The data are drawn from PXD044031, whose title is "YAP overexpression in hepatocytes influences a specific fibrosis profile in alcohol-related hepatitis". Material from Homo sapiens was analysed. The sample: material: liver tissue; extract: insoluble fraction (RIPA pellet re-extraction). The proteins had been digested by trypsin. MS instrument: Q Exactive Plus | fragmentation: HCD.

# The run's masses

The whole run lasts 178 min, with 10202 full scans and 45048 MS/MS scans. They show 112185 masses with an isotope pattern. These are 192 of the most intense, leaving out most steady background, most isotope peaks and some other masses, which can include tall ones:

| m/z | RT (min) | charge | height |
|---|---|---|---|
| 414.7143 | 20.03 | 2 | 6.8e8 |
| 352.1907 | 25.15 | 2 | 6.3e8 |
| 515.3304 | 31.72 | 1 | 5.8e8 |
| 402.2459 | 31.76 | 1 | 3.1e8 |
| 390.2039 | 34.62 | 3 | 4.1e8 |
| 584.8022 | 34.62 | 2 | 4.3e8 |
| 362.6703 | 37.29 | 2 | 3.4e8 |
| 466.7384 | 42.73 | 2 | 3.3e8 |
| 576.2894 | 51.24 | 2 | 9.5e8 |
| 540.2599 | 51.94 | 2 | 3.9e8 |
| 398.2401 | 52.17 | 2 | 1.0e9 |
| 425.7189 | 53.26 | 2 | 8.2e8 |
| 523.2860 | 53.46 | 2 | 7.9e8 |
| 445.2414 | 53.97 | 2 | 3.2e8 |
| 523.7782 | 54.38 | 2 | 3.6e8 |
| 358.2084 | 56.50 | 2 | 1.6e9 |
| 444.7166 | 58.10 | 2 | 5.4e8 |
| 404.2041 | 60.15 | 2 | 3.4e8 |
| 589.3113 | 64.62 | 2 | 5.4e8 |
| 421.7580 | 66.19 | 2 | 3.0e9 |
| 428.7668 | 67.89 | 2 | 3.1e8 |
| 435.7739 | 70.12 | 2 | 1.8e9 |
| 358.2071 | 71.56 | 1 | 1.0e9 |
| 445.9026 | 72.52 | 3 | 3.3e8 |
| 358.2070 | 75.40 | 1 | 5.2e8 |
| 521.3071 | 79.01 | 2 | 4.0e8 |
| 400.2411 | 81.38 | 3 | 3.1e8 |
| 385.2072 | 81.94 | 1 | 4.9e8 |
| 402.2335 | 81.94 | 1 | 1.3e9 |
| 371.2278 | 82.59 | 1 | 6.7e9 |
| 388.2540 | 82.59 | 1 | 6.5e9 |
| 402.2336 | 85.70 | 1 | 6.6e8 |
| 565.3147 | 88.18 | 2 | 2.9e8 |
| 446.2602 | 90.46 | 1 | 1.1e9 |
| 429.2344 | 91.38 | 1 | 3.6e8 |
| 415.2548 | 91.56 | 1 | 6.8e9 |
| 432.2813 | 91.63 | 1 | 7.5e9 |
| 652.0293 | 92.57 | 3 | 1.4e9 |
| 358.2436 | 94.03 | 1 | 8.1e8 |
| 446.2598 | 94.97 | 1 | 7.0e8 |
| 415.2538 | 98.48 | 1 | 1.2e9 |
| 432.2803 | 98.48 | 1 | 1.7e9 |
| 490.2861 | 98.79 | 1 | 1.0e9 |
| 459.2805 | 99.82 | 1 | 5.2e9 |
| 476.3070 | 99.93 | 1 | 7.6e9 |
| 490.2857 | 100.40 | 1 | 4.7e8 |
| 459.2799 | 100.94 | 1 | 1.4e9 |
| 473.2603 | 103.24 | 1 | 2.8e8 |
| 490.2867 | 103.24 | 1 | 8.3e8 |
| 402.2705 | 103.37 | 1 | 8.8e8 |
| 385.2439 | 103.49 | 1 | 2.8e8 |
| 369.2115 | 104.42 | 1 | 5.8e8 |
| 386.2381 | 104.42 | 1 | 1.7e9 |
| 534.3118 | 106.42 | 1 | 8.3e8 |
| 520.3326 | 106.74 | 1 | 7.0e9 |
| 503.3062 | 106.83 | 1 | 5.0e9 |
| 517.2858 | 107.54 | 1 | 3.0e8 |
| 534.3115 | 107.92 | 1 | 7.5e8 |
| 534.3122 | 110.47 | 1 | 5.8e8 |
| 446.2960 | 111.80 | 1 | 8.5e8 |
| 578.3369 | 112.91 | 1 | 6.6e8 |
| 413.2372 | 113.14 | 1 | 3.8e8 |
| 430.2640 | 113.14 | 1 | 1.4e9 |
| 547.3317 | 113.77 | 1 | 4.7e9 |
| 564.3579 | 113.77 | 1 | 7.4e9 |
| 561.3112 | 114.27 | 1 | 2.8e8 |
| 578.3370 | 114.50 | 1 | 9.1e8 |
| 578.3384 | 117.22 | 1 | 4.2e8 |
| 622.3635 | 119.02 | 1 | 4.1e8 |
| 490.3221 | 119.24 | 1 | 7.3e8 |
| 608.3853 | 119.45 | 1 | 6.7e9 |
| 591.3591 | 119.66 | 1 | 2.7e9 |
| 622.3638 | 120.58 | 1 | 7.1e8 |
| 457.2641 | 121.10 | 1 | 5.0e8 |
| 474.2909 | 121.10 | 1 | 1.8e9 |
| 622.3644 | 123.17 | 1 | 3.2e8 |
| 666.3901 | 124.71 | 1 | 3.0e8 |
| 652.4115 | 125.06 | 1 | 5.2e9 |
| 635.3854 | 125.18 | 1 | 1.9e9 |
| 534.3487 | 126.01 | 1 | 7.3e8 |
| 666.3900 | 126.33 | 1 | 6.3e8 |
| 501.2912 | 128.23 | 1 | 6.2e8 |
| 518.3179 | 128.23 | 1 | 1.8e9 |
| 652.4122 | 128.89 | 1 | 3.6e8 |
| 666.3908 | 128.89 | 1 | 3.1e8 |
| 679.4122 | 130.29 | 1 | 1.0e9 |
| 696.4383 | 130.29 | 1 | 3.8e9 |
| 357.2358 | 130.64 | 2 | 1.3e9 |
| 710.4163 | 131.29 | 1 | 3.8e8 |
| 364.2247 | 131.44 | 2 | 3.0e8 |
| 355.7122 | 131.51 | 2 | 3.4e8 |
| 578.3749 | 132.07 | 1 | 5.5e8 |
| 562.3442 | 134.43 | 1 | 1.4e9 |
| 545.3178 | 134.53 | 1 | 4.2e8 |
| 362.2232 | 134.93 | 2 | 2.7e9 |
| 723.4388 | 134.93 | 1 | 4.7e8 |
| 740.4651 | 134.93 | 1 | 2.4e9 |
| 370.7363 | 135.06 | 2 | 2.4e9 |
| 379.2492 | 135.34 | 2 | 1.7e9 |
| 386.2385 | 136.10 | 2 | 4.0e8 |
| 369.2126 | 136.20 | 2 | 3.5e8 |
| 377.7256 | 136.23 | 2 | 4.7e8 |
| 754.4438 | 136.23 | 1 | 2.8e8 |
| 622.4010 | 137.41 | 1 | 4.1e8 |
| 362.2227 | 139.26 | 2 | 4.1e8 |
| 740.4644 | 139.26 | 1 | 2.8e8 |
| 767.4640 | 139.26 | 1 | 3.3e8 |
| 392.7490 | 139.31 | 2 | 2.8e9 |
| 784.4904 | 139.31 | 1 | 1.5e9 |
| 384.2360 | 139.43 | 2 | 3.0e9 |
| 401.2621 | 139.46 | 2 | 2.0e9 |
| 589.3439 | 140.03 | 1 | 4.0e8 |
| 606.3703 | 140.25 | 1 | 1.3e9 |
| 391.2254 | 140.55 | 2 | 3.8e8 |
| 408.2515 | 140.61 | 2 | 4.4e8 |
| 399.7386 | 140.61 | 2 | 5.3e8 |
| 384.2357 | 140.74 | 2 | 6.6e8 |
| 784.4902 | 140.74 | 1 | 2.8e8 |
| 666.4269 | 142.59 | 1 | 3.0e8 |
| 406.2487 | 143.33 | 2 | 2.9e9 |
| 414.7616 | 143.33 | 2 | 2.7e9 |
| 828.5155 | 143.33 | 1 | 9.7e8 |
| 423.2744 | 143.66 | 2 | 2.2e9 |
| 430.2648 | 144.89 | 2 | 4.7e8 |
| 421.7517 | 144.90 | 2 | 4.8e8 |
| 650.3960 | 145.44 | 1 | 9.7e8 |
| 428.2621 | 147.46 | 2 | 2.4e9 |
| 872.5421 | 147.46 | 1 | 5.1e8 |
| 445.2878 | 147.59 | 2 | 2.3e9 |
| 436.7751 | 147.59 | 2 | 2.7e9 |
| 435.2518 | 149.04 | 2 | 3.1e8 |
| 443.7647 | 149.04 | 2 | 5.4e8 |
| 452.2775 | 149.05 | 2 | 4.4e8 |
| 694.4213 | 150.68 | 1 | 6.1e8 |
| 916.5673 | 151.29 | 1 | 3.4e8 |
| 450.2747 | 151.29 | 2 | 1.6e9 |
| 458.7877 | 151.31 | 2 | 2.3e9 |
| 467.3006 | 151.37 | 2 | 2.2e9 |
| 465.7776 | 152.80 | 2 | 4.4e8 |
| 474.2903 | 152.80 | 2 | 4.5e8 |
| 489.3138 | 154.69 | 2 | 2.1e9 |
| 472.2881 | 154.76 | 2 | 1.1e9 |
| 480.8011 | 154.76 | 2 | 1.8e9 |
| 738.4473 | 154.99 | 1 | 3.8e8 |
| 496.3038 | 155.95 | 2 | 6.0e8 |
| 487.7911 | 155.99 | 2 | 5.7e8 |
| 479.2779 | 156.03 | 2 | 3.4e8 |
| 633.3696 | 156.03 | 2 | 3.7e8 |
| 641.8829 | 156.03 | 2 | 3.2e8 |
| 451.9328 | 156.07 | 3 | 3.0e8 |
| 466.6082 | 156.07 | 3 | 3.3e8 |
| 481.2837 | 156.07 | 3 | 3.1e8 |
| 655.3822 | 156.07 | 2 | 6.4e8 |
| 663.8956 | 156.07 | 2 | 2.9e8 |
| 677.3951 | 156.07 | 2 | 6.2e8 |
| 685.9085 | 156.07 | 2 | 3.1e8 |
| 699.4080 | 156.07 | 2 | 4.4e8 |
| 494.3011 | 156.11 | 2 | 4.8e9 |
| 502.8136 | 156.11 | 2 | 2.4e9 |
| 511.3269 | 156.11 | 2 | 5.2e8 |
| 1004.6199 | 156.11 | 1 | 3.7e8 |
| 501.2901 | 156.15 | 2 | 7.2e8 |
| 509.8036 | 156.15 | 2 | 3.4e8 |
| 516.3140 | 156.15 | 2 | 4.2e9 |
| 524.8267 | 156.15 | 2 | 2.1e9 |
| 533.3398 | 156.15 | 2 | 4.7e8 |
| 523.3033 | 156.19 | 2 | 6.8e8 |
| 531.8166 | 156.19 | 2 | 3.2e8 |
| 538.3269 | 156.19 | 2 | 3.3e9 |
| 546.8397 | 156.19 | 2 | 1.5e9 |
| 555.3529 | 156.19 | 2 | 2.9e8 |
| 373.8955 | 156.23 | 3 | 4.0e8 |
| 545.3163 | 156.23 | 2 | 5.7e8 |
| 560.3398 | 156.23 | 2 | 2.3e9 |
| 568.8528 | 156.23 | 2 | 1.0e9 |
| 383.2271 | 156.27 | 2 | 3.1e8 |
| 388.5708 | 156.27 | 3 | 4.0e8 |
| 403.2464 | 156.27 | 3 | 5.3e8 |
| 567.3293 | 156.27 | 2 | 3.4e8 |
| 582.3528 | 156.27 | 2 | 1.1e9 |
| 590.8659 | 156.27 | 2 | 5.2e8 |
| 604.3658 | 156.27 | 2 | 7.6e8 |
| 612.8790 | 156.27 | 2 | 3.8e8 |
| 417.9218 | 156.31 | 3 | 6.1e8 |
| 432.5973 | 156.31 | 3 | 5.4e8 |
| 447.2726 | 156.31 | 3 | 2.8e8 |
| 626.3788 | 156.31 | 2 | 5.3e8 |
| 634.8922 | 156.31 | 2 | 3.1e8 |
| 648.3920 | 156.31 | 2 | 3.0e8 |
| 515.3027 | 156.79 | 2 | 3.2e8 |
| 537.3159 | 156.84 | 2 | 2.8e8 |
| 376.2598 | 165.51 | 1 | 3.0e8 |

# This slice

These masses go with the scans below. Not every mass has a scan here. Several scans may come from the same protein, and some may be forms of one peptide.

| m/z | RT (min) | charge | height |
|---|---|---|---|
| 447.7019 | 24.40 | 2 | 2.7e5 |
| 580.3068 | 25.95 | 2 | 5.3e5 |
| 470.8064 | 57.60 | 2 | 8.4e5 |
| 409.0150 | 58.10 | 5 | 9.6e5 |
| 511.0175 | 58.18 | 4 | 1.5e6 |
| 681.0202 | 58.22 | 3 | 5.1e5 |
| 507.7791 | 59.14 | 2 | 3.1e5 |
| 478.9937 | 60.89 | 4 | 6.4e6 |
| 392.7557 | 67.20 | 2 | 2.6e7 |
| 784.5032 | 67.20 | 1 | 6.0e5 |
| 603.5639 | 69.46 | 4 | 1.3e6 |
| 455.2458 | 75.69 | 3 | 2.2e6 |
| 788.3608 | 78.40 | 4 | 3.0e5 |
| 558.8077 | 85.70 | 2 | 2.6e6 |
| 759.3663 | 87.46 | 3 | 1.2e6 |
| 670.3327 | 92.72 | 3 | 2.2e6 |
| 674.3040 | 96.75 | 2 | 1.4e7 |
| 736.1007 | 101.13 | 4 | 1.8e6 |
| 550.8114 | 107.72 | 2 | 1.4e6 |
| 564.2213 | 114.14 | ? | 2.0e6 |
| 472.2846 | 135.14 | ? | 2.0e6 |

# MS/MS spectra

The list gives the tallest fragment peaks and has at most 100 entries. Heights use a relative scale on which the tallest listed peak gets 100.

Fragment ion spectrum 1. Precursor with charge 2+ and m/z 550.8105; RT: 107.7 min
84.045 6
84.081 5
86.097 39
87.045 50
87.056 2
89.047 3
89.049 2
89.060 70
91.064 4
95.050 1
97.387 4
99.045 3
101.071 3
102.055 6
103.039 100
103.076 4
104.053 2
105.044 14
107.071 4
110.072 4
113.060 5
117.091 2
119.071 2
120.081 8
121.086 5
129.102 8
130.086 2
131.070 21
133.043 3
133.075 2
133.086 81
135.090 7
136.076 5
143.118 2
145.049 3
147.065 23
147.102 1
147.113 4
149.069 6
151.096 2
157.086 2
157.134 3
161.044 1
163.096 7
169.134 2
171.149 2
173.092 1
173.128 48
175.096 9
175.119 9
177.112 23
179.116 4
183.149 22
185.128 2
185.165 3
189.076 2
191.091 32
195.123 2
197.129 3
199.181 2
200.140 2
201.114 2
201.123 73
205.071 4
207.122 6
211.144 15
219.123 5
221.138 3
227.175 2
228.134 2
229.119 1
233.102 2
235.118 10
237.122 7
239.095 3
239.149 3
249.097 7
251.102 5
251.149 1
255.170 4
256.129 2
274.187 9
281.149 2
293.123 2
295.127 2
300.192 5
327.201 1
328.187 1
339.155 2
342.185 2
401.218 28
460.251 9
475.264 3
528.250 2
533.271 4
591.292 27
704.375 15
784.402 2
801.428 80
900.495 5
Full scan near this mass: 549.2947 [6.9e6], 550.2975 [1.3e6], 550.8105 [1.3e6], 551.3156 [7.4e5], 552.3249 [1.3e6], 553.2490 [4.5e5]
Possible sequences:
  SLVPLMGEVR [99%]
Fragment assignments: 801.428 is y7, 201.123 is b2, 173.128 is a2, 86.097 is imm. L/I, 401.218 is y7++, 591.292 is y5, 704.375 is y6, 274.187 is y2, 175.119 is y1, 460.251 is y4, 84.045 is imm. E-H2O, 102.055 is imm. E, 900.495 is y8, 300.192 is b3, 784.402 is y7-NH3, 342.185 is internal PLM, 104.053 is imm. M, 528.250 is internal PLMGE

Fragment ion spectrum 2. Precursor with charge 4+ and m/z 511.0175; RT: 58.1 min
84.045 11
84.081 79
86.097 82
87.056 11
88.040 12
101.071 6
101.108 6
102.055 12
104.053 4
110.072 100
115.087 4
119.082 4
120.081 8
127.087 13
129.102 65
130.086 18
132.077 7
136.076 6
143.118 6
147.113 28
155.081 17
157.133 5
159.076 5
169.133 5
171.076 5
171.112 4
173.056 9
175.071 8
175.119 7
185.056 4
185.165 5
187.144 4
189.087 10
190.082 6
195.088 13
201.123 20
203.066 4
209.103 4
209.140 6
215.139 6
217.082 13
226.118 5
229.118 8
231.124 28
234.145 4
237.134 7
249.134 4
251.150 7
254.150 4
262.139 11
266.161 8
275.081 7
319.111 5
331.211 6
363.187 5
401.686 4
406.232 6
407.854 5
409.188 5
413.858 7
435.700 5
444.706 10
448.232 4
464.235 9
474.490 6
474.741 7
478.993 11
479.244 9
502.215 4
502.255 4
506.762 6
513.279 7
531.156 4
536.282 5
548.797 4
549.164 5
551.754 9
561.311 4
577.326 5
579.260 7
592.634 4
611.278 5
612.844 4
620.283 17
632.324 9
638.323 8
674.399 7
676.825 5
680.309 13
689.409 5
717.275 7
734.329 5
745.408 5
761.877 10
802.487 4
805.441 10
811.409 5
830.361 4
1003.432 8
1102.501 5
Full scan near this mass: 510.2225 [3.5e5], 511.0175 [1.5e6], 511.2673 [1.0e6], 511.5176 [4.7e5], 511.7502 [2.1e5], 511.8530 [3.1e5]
Possible sequences:
  KHGPVGLLHVDAHTDTTDK [99%]
Fragment assignments: 110.072 is imm. H, 86.097 is imm. L/I, 84.081 is imm. K-NH3, 129.102 is y1-H2O, 147.113 is y1, 130.086 is y1-NH3, 620.283 is y11++, 155.081 is internal GP, 127.087 is internal GP-CO, 680.309 is y6, 195.088 is internal HG, 217.082 is internal TD, 88.040 is imm. D, 262.139 is y2, 478.993 is y18++++, 189.087 is internal TD-CO, 761.877 is y14++, 444.706 is y8++, 464.235 is y4, 632.324 is b18+++, 479.244 is y18++++ M+1, 551.754 is y10++, 638.323 is y18+++, 266.161 is b2, 1003.432 is y9, 237.134 is internal HV, 251.150 is b5-H2O++, 579.260 is y5, 413.858 is y11+++, 143.118 is internal GL-CO, 506.762 is precursor-NH3++++, 209.140 is internal HV-CO, 101.108 is a1, 435.700 is y8-H2O++, 577.326 is b11++, 1102.501 is y10, 611.278 is y11-H2O++, 363.187 is y3, 689.409 is b7, 811.409 is y15++, 676.825 is y12++, 409.188 is y7++, 171.112 is internal GL, 254.150 is internal GPV, 249.134 is b2-NH3, 209.103 is internal AH, 802.487 is b8, 502.215 is y9++, 592.634 is y17+++, 612.844 is b12++

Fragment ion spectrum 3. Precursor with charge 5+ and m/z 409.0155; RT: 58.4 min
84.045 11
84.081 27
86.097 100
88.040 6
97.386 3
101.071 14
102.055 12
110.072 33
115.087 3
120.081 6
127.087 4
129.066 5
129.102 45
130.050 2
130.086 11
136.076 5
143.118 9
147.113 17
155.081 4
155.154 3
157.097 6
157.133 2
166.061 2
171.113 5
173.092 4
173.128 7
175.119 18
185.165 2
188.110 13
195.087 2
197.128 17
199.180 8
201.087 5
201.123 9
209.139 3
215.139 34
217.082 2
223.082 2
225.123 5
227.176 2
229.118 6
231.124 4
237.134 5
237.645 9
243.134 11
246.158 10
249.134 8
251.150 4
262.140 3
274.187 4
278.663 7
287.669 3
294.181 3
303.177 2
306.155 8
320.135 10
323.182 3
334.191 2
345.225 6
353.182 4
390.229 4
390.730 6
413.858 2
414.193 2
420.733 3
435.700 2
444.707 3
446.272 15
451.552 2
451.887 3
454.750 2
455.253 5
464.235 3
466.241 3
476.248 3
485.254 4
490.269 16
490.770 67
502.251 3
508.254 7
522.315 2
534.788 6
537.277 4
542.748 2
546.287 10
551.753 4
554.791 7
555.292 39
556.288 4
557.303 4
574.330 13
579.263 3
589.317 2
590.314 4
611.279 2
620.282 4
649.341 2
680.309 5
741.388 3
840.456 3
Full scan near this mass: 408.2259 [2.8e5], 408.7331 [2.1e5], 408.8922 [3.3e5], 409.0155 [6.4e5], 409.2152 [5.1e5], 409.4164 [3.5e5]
The same neutral mass as scan 2, in a different charge state and at about the same time. Shared peaks include scan 2's y2, y4, y5, y6, y8++, y10++, y11++ and y11+++.
Possible sequences:
  KHGPVGLLHVDAHTDTTDK [99%]
Fragment assignments: 86.097 is imm. L/I, 129.102 is y1-H2O, 110.072 is imm. H, 84.081 is imm. K-NH3, 147.113 is y1, 130.086 is y1-NH3, 306.155 is b3-NH3, 249.134 is b2-NH3, 508.254 is y14+++, 88.040 is imm. D, 680.309 is y6, 620.282 is y11++, 173.092 is y3-H2O++, 251.150 is b5-H2O++, 551.753 is y10++, 444.707 is y8++, 464.235 is y4, 262.140 is y2, 451.887 is y12+++ M+1, 323.182 is b3, 579.263 is y5, 435.700 is y8-H2O++, 542.748 is y10-H2O++, 414.193 is y11+++ M+1, 413.858 is y11+++, 451.552 is y12+++, 611.279 is y11-H2O++

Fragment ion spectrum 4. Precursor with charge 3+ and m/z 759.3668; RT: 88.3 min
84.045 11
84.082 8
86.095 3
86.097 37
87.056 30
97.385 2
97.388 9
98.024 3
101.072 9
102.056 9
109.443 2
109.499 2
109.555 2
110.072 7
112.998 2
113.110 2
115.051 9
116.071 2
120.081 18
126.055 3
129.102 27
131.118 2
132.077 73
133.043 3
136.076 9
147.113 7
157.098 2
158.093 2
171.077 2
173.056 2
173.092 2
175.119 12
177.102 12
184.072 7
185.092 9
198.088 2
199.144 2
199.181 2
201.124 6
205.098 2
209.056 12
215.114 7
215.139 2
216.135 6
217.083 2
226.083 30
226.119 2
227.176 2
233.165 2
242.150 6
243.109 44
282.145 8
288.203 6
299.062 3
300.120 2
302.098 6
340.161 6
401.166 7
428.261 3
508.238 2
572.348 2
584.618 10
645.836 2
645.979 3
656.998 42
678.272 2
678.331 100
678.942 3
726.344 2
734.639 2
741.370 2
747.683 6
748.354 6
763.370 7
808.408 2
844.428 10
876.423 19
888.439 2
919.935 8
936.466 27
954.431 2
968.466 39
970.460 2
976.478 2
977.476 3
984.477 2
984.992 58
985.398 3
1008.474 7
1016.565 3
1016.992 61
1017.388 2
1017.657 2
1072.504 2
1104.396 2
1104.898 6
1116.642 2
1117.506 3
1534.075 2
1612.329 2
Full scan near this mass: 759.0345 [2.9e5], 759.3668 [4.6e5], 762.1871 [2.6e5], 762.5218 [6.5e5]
Possible sequences:
  NQPPSPEFVARPVGVC(+57.02)SM(+15.99)MR picked at isotope +1 [40%]
  NQPPSPEFVARPVGVC(+57.02)SMM(+15.99)R picked at isotope +1 [40%]
  NQPPSPEFVARP(+15.99)VGVC(+57.02)SMMR picked at isotope +1 [10%]
The peaks do not settle the modification site.
Fragment assignments for the first candidate: 678.331 is y18+++, 1016.992 is y18++, 984.992 is y18-CH4SO++, 243.109 is b2, 968.466 is y17++, 87.056 is a1, 226.083 is b2-NH3, 936.466 is y17-CH4SO++, 876.423 is y15++, 120.081 is imm. F, 175.119 is y1, 84.045 is imm. E-H2O, 844.428 is y15-CH4SO++, 102.056 is imm. E, 101.072 is imm. Q, 282.145 is internal PPS, 919.935 is y16++, 763.370 is y13++, 1008.474 is y18-NH3++, 215.114 is a2, 340.161 is b3, 133.043 is imm. C(cam), 645.979 is y17+++, 1072.504 is y19-NH3++, 508.238 is internal PPSPE, 158.093 is y1-NH3

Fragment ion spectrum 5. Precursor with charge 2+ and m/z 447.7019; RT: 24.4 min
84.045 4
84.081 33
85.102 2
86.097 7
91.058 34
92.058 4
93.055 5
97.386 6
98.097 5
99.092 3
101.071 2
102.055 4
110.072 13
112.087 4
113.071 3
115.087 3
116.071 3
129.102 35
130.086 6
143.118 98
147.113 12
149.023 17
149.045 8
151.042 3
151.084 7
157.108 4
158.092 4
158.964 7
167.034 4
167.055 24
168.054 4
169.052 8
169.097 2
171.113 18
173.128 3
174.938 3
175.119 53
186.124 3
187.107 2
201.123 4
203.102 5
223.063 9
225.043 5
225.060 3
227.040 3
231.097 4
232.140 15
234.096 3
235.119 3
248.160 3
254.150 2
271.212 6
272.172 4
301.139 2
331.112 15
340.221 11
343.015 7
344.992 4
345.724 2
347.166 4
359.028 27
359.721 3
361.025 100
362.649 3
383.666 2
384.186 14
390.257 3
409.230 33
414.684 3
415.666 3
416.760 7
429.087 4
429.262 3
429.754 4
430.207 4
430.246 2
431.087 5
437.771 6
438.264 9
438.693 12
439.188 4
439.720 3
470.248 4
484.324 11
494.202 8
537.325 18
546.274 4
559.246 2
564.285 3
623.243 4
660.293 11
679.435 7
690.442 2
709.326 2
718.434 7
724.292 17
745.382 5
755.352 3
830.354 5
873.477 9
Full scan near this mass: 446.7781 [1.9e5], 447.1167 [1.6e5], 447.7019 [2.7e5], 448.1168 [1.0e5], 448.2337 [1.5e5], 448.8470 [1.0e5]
Possible sequences:
  AVTEM(+15.99)N(+0.98)GR [99%]
Fragment assignments: 143.118 is a2, 175.119 is y1, 171.113 is b2, 724.292 is y6, 232.140 is y2, 438.693 is precursor-H2O++, 660.293 is y6-CH4SO, 494.202 is y4, 347.166 is y3, 112.087 is imm. R-NH3, 430.207 is y4-CH4SO, 439.188 is precursor-NH3++, 102.055 is imm. E, 84.045 is imm. E-H2O, 158.092 is y1-NH3, 623.243 is y5, 157.108 is y1-H2O, 362.649 is y6++, 559.246 is y5-CH4SO, 254.150 is b3-H2O

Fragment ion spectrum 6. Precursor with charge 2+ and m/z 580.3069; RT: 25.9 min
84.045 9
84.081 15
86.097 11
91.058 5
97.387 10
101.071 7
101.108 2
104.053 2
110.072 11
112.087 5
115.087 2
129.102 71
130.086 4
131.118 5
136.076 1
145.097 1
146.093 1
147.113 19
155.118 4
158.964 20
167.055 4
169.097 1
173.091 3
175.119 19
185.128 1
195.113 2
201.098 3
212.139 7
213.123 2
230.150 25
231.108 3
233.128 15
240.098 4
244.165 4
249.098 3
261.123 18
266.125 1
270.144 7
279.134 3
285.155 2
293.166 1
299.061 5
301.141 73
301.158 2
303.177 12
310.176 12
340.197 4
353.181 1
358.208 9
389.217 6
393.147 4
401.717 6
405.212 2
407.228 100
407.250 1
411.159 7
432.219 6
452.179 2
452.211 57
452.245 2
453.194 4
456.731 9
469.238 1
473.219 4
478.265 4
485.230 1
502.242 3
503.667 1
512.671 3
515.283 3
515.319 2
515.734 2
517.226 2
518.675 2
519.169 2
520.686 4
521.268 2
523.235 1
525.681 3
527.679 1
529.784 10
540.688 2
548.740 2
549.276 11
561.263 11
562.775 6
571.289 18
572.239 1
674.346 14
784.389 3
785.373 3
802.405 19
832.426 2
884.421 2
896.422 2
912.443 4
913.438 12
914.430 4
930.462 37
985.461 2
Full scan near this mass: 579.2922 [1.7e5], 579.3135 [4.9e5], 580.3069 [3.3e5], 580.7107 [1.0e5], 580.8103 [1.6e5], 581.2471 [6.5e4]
Possible sequences:
  TKQQIEEQR [99%]
Fragment assignments: 930.462 is y7, 230.150 is b2, 802.405 is y6, 175.119 is y1, 84.081 is imm. K-NH3, 674.346 is y5, 913.438 is y7-NH3, 303.177 is y2, 561.263 is y4, 86.097 is imm. L/I, 529.784 is y8++, 84.045 is imm. E-H2O, 358.208 is b3, 456.731 is y7-H2O++, 212.139 is b2-H2O, 101.071 is imm. Q, 432.219 is y3, 112.087 is imm. R-NH3, 340.197 is b3-H2O, 785.373 is y6-NH3, 784.389 is y6-H2O, 521.268 is y8-NH3++, 213.123 is b2-NH3, 101.108 is imm. K, 469.238 is b4-NH3

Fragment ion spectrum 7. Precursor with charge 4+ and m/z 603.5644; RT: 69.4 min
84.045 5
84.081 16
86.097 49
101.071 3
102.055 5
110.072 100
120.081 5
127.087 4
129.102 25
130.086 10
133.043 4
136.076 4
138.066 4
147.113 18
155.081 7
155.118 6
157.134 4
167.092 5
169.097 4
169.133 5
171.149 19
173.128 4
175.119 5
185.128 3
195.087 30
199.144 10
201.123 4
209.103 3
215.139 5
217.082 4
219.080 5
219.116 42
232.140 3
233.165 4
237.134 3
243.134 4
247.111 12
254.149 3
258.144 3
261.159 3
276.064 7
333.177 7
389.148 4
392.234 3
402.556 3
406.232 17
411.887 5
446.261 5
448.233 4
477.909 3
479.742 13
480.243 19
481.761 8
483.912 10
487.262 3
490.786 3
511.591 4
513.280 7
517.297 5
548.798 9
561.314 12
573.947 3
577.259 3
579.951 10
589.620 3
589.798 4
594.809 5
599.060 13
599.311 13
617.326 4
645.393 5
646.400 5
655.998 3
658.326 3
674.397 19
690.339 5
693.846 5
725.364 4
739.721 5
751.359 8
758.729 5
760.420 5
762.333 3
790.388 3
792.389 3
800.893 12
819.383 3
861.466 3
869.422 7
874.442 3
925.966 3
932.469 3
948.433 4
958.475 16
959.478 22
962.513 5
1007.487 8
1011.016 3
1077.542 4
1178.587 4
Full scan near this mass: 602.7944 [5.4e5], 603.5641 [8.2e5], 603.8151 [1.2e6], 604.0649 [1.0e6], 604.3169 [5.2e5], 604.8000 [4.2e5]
Possible sequences:
  HGPVGLLHVDAHTDTTDKALGEK [99%]
Fragment assignments: 110.072 is imm. H, 86.097 is imm. L/I, 195.087 is b2, 129.102 is y1-H2O, 674.397 is b7, 147.113 is y1, 406.232 is b8++, 84.081 is imm. K-NH3, 599.060 is precursor-H2O++++, 599.311 is precursor-NH3++++, 561.314 is b6, 800.893 is y15++, 579.951 is y16+++, 483.912 is b14+++, 130.086 is y1-NH3, 548.798 is b11++, 481.761 is y9++, 751.359 is y14++, 333.177 is y3, 869.422 is y16++, 513.280 is b10++, 155.081 is internal GP, 167.092 is y3++, 693.846 is y13++, 517.297 is y5, 84.045 is imm. E-H2O, 758.729 is y22+++, 760.420 is y7, 962.513 is y9, 739.721 is y21+++, 446.261 is y4, 646.400 is a7, 102.055 is imm. E, 411.887 is b12+++, 645.393 is y6, 448.233 is b5, 157.134 is internal AL-CO, 1077.542 is y10, 589.798 is y11++, 1178.587 is y11, 725.364 is b14++, 127.087 is internal GP-CO, 217.082 is internal TD, 617.326 is b12++, 185.128 is internal AL, 925.966 is y17++, 258.144 is y2-H2O, 658.326 is y12++, 655.998 is b19+++, 209.103 is internal AH, 1011.016 is y19++, 861.466 is y8, 237.134 is internal HV, 254.149 is internal GPV, 589.620 is b17+++

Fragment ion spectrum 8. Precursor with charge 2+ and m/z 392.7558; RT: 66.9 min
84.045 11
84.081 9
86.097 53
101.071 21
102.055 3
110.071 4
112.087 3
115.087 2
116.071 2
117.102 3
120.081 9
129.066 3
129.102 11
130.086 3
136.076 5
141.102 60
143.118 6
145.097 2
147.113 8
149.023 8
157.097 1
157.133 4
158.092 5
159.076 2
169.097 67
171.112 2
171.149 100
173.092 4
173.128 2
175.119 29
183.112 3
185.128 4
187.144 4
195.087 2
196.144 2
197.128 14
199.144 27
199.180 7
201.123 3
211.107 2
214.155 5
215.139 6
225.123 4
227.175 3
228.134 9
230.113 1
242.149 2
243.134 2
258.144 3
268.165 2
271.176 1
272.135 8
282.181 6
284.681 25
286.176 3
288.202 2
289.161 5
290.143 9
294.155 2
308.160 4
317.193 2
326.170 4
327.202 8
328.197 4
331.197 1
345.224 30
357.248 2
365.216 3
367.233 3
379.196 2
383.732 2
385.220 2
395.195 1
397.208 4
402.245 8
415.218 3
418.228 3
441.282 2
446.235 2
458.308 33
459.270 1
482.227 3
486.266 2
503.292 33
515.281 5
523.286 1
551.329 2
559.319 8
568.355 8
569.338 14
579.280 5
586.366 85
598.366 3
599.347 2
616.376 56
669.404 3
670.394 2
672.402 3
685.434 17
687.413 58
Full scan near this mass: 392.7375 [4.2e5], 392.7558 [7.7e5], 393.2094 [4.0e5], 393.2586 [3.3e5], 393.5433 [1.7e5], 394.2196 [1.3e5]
Possible sequences:
  VVQIGIR [99%]
Fragment assignments: 171.149 is a2, 586.366 is y5, 86.097 is imm. L/I, 458.308 is y4, 345.224 is y3, 175.119 is y1, 199.144 is b2, 101.071 is imm. Q, 685.434 is y6, 569.338 is y5-NH3, 84.045 is imm. Q-NH3, 327.202 is b3, 158.092 is y1-NH3, 328.197 is y3-NH3, 112.087 is imm. R-NH3, 288.202 is y2, 441.282 is y4-NH3, 271.176 is y2-NH3
Probably mixed in: EITALAPSTM(+15.99)K, 3+, precursor 393.21. Ions: 147.113 is y1, 243.134 is b2, 395.195 is y3, 415.218 is b4, 482.227 is y4, 579.280 is y5

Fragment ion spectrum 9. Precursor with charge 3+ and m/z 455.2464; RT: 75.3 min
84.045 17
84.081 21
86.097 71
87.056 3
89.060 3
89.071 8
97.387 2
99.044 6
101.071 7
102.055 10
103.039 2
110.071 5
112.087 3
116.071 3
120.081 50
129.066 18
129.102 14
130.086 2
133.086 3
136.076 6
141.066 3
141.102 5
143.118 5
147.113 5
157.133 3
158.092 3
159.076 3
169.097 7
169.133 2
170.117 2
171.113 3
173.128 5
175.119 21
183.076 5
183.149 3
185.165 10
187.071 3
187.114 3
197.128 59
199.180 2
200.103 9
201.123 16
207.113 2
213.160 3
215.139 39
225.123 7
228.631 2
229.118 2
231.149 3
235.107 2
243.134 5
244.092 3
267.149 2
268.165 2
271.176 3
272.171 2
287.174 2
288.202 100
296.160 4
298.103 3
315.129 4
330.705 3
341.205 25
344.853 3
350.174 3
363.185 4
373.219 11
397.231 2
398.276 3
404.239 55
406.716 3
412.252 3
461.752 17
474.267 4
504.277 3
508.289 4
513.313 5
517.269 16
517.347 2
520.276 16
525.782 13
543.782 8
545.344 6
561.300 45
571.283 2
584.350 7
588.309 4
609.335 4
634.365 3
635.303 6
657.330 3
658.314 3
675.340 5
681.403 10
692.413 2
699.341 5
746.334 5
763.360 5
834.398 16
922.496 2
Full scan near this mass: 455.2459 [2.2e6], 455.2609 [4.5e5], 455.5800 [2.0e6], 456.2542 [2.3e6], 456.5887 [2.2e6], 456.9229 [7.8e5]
Possible sequences:
  KQANDLVSTLM(+15.99)K [65%]
  other [35%]
Fragment assignments: 86.097 is imm. L/I, 404.239 is y7++, 120.081 is b2-H2O++, 84.081 is imm. K-NH3, 84.045 is imm. Q-NH3, 461.752 is y8++, 129.102 is y1-H2O, 101.071 is imm. Q, 147.113 is y1, 508.289 is y4, 87.056 is imm. N, 130.086 is y1-NH3, 922.496 is y8

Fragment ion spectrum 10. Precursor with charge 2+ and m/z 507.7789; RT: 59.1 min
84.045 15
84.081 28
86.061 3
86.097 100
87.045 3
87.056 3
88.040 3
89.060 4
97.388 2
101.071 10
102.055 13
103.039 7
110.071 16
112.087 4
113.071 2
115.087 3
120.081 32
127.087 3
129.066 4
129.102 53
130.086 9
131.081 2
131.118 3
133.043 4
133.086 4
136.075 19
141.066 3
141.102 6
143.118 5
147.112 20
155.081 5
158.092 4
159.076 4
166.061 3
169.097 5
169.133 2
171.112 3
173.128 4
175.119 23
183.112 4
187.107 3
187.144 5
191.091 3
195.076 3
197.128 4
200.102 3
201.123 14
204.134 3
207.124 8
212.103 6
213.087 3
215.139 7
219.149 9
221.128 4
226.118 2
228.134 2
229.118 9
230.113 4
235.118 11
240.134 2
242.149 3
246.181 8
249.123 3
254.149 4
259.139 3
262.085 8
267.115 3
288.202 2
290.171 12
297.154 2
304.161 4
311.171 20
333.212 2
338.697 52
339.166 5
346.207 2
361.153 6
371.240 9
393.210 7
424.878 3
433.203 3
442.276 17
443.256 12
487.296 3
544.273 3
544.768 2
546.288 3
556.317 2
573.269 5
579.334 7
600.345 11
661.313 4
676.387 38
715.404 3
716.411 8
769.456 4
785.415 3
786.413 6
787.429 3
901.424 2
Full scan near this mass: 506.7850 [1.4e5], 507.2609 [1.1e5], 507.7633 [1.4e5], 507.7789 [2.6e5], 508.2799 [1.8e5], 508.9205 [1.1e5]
Possible sequences:
  (-17.03)-QAGVPHAPVR [99%]
Fragment assignments: 338.697 is y6++, 676.387 is y6, 175.119 is y1, 311.171 is a4, 442.276 is y4, 110.071 is imm. H, 84.045 is a1, 290.171 is y5++, 101.071 is imm. Q, 371.240 is y3, 579.334 is y5, 212.103 is a3, 155.081 is a2, 339.166 is b4, 112.087 is imm. R-NH3, 158.092 is y1-NH3, 254.149 is internal GVP, 228.134 is internal AGV

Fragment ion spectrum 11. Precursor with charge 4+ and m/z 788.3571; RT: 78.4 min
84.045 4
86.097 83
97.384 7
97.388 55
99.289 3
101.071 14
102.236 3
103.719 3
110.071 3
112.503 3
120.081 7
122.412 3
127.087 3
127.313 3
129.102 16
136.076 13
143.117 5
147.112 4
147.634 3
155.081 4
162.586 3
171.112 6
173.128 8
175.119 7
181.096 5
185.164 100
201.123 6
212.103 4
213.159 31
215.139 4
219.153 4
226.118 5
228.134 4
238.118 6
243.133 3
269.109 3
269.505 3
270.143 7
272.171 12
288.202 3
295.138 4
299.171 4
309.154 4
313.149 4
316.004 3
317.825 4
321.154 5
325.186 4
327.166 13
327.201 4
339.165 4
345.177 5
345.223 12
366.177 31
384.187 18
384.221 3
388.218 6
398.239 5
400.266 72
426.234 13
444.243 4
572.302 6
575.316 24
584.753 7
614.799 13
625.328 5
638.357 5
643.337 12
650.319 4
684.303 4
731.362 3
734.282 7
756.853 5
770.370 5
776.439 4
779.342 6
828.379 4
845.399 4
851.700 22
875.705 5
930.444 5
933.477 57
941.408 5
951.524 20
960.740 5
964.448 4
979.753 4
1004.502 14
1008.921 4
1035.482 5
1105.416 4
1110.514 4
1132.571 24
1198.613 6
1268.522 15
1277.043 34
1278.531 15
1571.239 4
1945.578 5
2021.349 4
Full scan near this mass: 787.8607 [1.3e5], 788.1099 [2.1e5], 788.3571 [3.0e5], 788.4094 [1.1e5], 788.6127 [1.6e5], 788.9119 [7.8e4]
Possible sequences:
  LVGGPTAPGSGHTIQGQFC(+57.02)DYC(+57.02)NSEDPRK picked at isotope +2 [85%]
  other [15%]
Fragment assignments: 185.164 is a2, 86.097 is imm. L/I, 400.266 is y3, 1277.043 is y22++, 213.159 is b2, 1132.571 is b13, 851.700 is y22+++, 129.102 is y1-H2O, 1268.522 is y22-NH3++, 101.071 is imm. Q, 327.166 is internal GPTA, 136.076 is imm. Y, 584.753 is y9++, 120.081 is imm. F, 270.143 is internal PTA, 941.408 is y25+++, 226.118 is internal APG, 212.103 is internal GGP, 1008.921 is y16++, 147.112 is y1, 155.081 is internal GP, 299.171 is internal IQG, 845.399 is y7, 327.201 is b4, 84.045 is imm. E-H2O, 828.379 is y7-NH3, 215.139 is internal TI, 313.149 is internal GGPT, 127.087 is internal GP-CO, 731.362 is y6, 110.071 is imm. H

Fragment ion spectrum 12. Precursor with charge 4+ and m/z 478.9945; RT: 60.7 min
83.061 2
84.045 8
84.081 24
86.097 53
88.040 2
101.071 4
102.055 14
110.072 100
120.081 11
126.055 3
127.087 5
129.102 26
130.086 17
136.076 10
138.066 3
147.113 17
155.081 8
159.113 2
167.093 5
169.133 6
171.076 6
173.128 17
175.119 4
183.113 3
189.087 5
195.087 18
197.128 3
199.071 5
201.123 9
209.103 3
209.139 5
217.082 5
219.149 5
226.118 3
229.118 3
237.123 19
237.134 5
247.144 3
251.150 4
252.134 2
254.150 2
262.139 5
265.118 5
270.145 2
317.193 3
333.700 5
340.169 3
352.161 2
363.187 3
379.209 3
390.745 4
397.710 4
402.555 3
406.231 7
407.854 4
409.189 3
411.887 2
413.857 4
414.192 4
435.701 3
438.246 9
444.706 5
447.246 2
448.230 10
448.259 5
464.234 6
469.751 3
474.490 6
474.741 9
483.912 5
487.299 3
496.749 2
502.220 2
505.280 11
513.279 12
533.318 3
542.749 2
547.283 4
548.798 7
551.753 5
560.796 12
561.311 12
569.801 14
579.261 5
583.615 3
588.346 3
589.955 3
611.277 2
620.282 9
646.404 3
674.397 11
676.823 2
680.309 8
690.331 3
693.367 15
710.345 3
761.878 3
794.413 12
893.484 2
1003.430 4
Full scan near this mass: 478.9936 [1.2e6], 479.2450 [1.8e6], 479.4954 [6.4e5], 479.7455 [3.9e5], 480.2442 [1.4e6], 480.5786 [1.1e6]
Against scan 2, the neutral mass is about 128.09 Da lighter. Recurring here: scan 2's y8++, y9, y9++, y10++, y11++, y11+++, y12++ and y14++. Shifted by that mass, divided by the ion's charge: scan 2's b7 to 561.311 (b6 here), b8 to 674.397 (b7 here), b11++ to 513.279 (b10++ here), b12++ to 548.798 (b11++ here).
Possible sequences:
  HGPVGLLHVDAHTDTTDK [99%]
Fragment assignments: 110.072 is imm. H, 86.097 is imm. L/I, 129.102 is y1-H2O, 84.081 is imm. K-NH3, 195.087 is b2, 130.086 is y1-NH3, 147.113 is y1, 561.311 is b6, 513.279 is b10++, 674.397 is b7, 448.230 is b5, 620.282 is y11++, 474.741 is precursor-NH3++++, 680.309 is y6, 155.081 is internal GP, 406.231 is b8++, 548.798 is b11++, 464.234 is y4, 474.490 is precursor-H2O++++, 169.133 is internal PV-CO, 444.706 is y8++, 127.087 is internal GP-CO, 217.082 is internal TD, 262.139 is y2, 579.261 is y5, 199.071 is internal TD-H2O, 483.912 is b14+++, 551.753 is y10++, 189.087 is internal TD-CO, 167.093 is a2, 209.139 is internal HV-CO, 237.134 is internal HV, 251.150 is internal LH, 414.192 is y11+++ M+1, 1003.430 is y9, 413.857 is y11+++, 761.878 is y14++, 209.103 is internal AH, 646.404 is a7, 533.318 is a6, 363.187 is y3, 435.701 is y8-H2O++, 409.189 is y7++, 197.128 is internal PV, 352.161 is internal HVD, 542.749 is y10-H2O++, 254.150 is internal GPV, 502.220 is y9++, 611.277 is y11-H2O++, 676.823 is y12++, 88.040 is imm. D, 411.887 is b12+++

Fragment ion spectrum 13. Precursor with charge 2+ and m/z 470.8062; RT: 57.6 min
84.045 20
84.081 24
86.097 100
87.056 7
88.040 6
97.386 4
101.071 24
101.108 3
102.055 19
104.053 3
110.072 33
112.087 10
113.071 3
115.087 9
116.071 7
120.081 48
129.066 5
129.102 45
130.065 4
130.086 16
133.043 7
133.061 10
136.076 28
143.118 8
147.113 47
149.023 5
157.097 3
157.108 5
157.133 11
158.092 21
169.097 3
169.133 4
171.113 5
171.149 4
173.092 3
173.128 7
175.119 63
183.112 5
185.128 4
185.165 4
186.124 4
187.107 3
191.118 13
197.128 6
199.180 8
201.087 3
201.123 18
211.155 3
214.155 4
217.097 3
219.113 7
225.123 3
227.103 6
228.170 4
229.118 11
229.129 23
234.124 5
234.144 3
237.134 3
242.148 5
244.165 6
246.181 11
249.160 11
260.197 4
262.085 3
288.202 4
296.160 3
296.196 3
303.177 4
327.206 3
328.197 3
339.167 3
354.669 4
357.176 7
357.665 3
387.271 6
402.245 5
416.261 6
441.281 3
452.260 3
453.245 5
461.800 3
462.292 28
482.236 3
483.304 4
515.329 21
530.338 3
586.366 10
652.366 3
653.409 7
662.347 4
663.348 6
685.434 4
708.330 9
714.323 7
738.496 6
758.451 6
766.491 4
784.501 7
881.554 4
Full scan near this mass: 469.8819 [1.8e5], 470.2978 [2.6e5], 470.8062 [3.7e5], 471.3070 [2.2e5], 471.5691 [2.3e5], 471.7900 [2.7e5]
Compared with scan 8, this peptide measures about 156.10 Da heavier. Shared peaks include scan 8's y1, y2, y5 and y6. Moved by the same mass: scan 8's b3 to 483.304 (b4 here).
Possible sequences:
  RVVQIGIR [99%]
Fragment assignments: 86.097 is imm. L/I, 175.119 is y1, 462.292 is precursor-NH3++, 101.071 is imm. Q, 158.092 is y1-NH3, 84.045 is imm. Q-NH3, 586.366 is y5, 112.087 is imm. R-NH3, 653.409 is b6, 784.501 is y7, 738.496 is a7, 157.108 is y1-H2O, 766.491 is b7, 483.304 is b4, 685.434 is y6, 288.202 is y2, 461.800 is precursor-H2O++, 328.197 is y3-NH3, 327.206 is b6++, 441.281 is y4-NH3

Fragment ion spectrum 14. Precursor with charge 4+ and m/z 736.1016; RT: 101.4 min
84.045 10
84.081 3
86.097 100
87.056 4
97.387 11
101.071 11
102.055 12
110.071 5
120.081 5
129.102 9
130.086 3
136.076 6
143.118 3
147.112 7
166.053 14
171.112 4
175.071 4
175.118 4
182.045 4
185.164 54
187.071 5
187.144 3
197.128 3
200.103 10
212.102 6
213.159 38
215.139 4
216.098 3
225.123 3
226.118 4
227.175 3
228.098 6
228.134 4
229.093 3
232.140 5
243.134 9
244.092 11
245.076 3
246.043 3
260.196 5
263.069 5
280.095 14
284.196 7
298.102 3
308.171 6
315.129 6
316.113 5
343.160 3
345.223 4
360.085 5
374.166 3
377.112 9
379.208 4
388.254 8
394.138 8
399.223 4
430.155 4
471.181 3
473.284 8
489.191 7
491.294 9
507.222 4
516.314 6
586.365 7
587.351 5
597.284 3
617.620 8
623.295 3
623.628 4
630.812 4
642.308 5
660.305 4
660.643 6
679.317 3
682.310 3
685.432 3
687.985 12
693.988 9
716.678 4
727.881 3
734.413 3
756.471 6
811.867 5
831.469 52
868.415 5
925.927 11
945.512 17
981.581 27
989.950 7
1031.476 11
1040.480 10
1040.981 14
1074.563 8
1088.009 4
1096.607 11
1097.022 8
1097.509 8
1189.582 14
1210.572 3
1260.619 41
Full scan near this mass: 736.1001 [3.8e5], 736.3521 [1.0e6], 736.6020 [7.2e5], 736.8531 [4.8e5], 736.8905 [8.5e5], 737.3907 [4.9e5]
Possible sequences:
  VAHAKEENLSMHQM(+15.99)LDQTLLELNNM(+15.99) [70%]
  VAHAKEENLSM(+15.99)HQMLDQTLLELNNM(+15.99) [25%]
The peaks do not settle the modification site.
Fragment assignments for the first candidate: 86.097 is imm. L/I, 280.095 is y2, 166.053 is y1, 1040.981 is b18++ M+1, 102.055 is imm. E, 1031.476 is b18-H2O++, 101.071 is imm. Q, 925.927 is b16++, 84.045 is imm. E-H2O, 1040.480 is b18++, 693.988 is b18+++, 377.112 is y3-NH3, 1097.022 is b19++, 617.620 is b16+++, 394.138 is y3, 989.950 is b17++, 308.171 is b3, 660.643 is b17+++ M+1, 263.069 is y2-NH3, 110.071 is imm. H, 868.415 is b15++, 811.867 is b14++, 87.056 is imm. N, 171.112 is b2, 660.305 is b17+++, 507.222 is y4, 379.208 is b4, 1088.009 is b19-H2O++, 84.081 is imm. K-NH3, 597.284 is b11-NH3++, 143.118 is a2, 216.098 is y2-CH4SO

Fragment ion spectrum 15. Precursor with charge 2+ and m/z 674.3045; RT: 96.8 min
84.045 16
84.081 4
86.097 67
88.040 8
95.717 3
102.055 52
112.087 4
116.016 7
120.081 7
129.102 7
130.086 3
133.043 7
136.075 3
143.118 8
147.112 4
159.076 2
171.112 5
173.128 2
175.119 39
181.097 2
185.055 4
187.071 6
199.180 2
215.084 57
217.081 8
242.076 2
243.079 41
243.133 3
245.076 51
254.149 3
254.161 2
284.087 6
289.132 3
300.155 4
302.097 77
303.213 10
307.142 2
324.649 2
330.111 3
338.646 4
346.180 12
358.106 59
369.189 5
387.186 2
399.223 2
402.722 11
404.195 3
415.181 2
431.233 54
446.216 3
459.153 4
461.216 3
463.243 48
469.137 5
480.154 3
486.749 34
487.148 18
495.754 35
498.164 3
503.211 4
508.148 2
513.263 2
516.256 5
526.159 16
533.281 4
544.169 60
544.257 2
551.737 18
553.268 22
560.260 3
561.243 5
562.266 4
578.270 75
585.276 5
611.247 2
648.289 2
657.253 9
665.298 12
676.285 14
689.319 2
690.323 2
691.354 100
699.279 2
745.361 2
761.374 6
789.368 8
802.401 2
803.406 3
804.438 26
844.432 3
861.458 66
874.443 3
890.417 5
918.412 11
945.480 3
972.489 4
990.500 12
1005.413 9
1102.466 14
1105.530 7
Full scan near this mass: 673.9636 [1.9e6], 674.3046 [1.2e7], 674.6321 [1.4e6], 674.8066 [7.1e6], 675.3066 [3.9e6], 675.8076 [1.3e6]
Possible sequences:
  C(+39.99)VDEGLLDC(+57.02)KR [75%]
  other [25%]
Fragment assignments: 691.354 is y5, 302.097 is internal DEG, 578.270 is y4, 86.097 is imm. L/I, 861.458 is y7, 544.169 is b5, 358.106 is b3, 215.084 is a2, 431.233 is y7++, 102.055 is imm. E, 245.076 is internal DE, 463.243 is y3, 243.079 is b2, 175.119 is y1, 495.754 is y8++, 486.749 is y8-H2O++, 804.438 is y6, 553.268 is y9++, 487.148 is b4, 526.159 is b5-H2O, 84.045 is imm. E-H2O, 346.180 is y5++, 665.298 is precursor-H2O++, 990.500 is y8, 402.722 is y6++, 303.213 is y2, 657.253 is b6, 88.040 is imm. D, 143.118 is internal GL-CO, 217.081 is internal DE-CO, 133.043 is imm. C(cam), 1105.530 is y9, 116.016 is a1, 284.087 is internal DEG-H2O, 187.071 is internal EG, 469.137 is b4-H2O, 561.243 is y4-NH3, 171.112 is internal GL, 972.489 is y8-H2O, 300.155 is internal EGL, 84.081 is imm. K-NH3, 112.087 is imm. R-NH3, 459.153 is a4, 330.111 is a3, 289.132 is internal C(+57.02)K, 560.260 is y4-H2O, 844.432 is y7-NH3, 446.216 is y3-NH3, 544.257 is y9-H2O++, 415.181 is internal DEGL, 399.223 is internal GLLD, 159.076 is internal EG-CO

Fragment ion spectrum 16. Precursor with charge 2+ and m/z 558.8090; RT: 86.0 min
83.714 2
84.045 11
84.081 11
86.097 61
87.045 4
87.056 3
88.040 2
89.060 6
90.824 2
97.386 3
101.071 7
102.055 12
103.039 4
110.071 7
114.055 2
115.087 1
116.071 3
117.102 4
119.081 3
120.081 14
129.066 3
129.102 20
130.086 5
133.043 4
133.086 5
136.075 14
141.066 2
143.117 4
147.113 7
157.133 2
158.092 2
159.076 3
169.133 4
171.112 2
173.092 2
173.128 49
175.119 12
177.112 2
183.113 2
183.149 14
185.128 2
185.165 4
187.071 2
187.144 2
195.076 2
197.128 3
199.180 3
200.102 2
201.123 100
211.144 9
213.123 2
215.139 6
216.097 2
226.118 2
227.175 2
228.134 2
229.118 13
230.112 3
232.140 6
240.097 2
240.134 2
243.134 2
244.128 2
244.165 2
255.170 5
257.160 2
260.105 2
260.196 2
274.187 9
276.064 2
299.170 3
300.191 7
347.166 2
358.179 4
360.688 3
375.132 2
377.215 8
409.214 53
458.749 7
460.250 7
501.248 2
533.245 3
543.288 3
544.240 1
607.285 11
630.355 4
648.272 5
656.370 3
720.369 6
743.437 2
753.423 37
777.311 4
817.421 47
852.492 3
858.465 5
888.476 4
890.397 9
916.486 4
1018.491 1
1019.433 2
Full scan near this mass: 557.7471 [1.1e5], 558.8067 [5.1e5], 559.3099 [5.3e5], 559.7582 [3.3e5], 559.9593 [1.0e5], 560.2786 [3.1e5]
Relative to scan 1, the neutral mass is about 16.00 Da heavier. Shared peaks include that scan's b2, b3, y1, y2 and y4. Shifted by that mass, divided by the ion's charge: that scan's y5 to 607.285, y6 to 720.369, y7 to 817.421, y7++ to 409.214, y8 to 916.486.
Possible sequences:
  SLVPLM(+15.99)GEVR [99%]
Fragment assignments: 201.123 is b2, 86.097 is imm. L/I, 409.214 is y7++, 173.128 is a2, 817.421 is y7, 753.423 is y7-CH4SO, 183.149 is internal PL-CO, 229.118 is internal EV, 102.055 is imm. E, 175.119 is y1, 607.285 is y5, 84.045 is imm. E-H2O, 211.144 is internal PL, 274.187 is y2, 377.215 is y7-CH4SO++, 300.191 is b3, 460.250 is y4, 458.749 is y8++, 720.369 is y6, 169.133 is internal VP-CO, 916.486 is y8, 358.179 is internal PLM(+15.99), 543.288 is y5-CH4SO, 197.128 is internal VP, 360.688 is y6++, 656.370 is y6-CH4SO, 852.492 is y8-CH4SO, 159.076 is internal GE-CO, 187.071 is internal GE, 257.160 is y2-NH3, 158.092 is y1-NH3, 183.113 is b2-H2O, 544.240 is internal PLM(+15.99)GE

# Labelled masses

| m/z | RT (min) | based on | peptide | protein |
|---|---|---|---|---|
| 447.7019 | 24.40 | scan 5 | AVTEM(+15.99)N(+0.98)GR | PABPC1 (or a close relative) |
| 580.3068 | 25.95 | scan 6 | TKQQIEEQR | FLOT1 |
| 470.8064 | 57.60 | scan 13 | RVVQIGIR | AGMAT |
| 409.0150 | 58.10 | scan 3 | KHGPVGLLHVDAHTDTTDK | AGMAT |
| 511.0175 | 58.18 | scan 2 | KHGPVGLLHVDAHTDTTDK | AGMAT |
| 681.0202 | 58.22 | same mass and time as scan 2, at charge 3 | KHGPVGLLHVDAHTDTTDK | AGMAT |
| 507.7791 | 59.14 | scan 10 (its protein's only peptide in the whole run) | (-17.03)-QAGVPHAPVR | UROC1 (rests on one peptide) |
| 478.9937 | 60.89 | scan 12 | HGPVGLLHVDAHTDTTDK | AGMAT |
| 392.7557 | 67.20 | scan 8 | VVQIGIR | AGMAT |
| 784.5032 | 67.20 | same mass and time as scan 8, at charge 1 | VVQIGIR | AGMAT |
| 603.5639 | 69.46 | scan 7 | HGPVGLLHVDAHTDTTDKALGEK | AGMAT |
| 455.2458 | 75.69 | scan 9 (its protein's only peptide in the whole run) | KQANDLVSTLM(+15.99)K (uncertain) | MYO1E, if the peptide is right (rests on one peptide) |
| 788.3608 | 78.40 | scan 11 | LVGGPTAPGSGHTIQGQFC(+57.02)DYC(+57.02)NSEDPRK picked at isotope +2 | LAMA3 |
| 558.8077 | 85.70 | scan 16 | SLVPLM(+15.99)GEVR | AGMAT |
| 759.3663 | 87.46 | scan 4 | NQPPSPEFVARPVGVC(+57.02)SM(+15.99)MR picked at isotope +1 (site uncertain) | AGMAT |
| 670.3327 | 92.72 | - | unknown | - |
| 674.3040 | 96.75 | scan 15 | C(+39.99)VDEGLLDC(+57.02)KR (uncertain) | AGMAT, if the peptide is right |
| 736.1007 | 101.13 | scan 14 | VAHAKEENLSMHQM(+15.99)LDQTLLELNNM(+15.99) (site uncertain) | TPM1 (or a close relative) |
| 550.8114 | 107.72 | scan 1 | SLVPLMGEVR | AGMAT |
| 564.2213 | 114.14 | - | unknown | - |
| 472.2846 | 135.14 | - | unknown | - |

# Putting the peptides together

- Scans 1, 2, 3, 4, 7, 8, 12, 13 and 16: 7 peptides of Guanidino acid hydrolase, mitochondrial (AGMAT, Q9BSE5). These scans cover residues 42-61, 175-198, 218-225 and 254-263 of its 352 residues. Scan 15 may belong here too.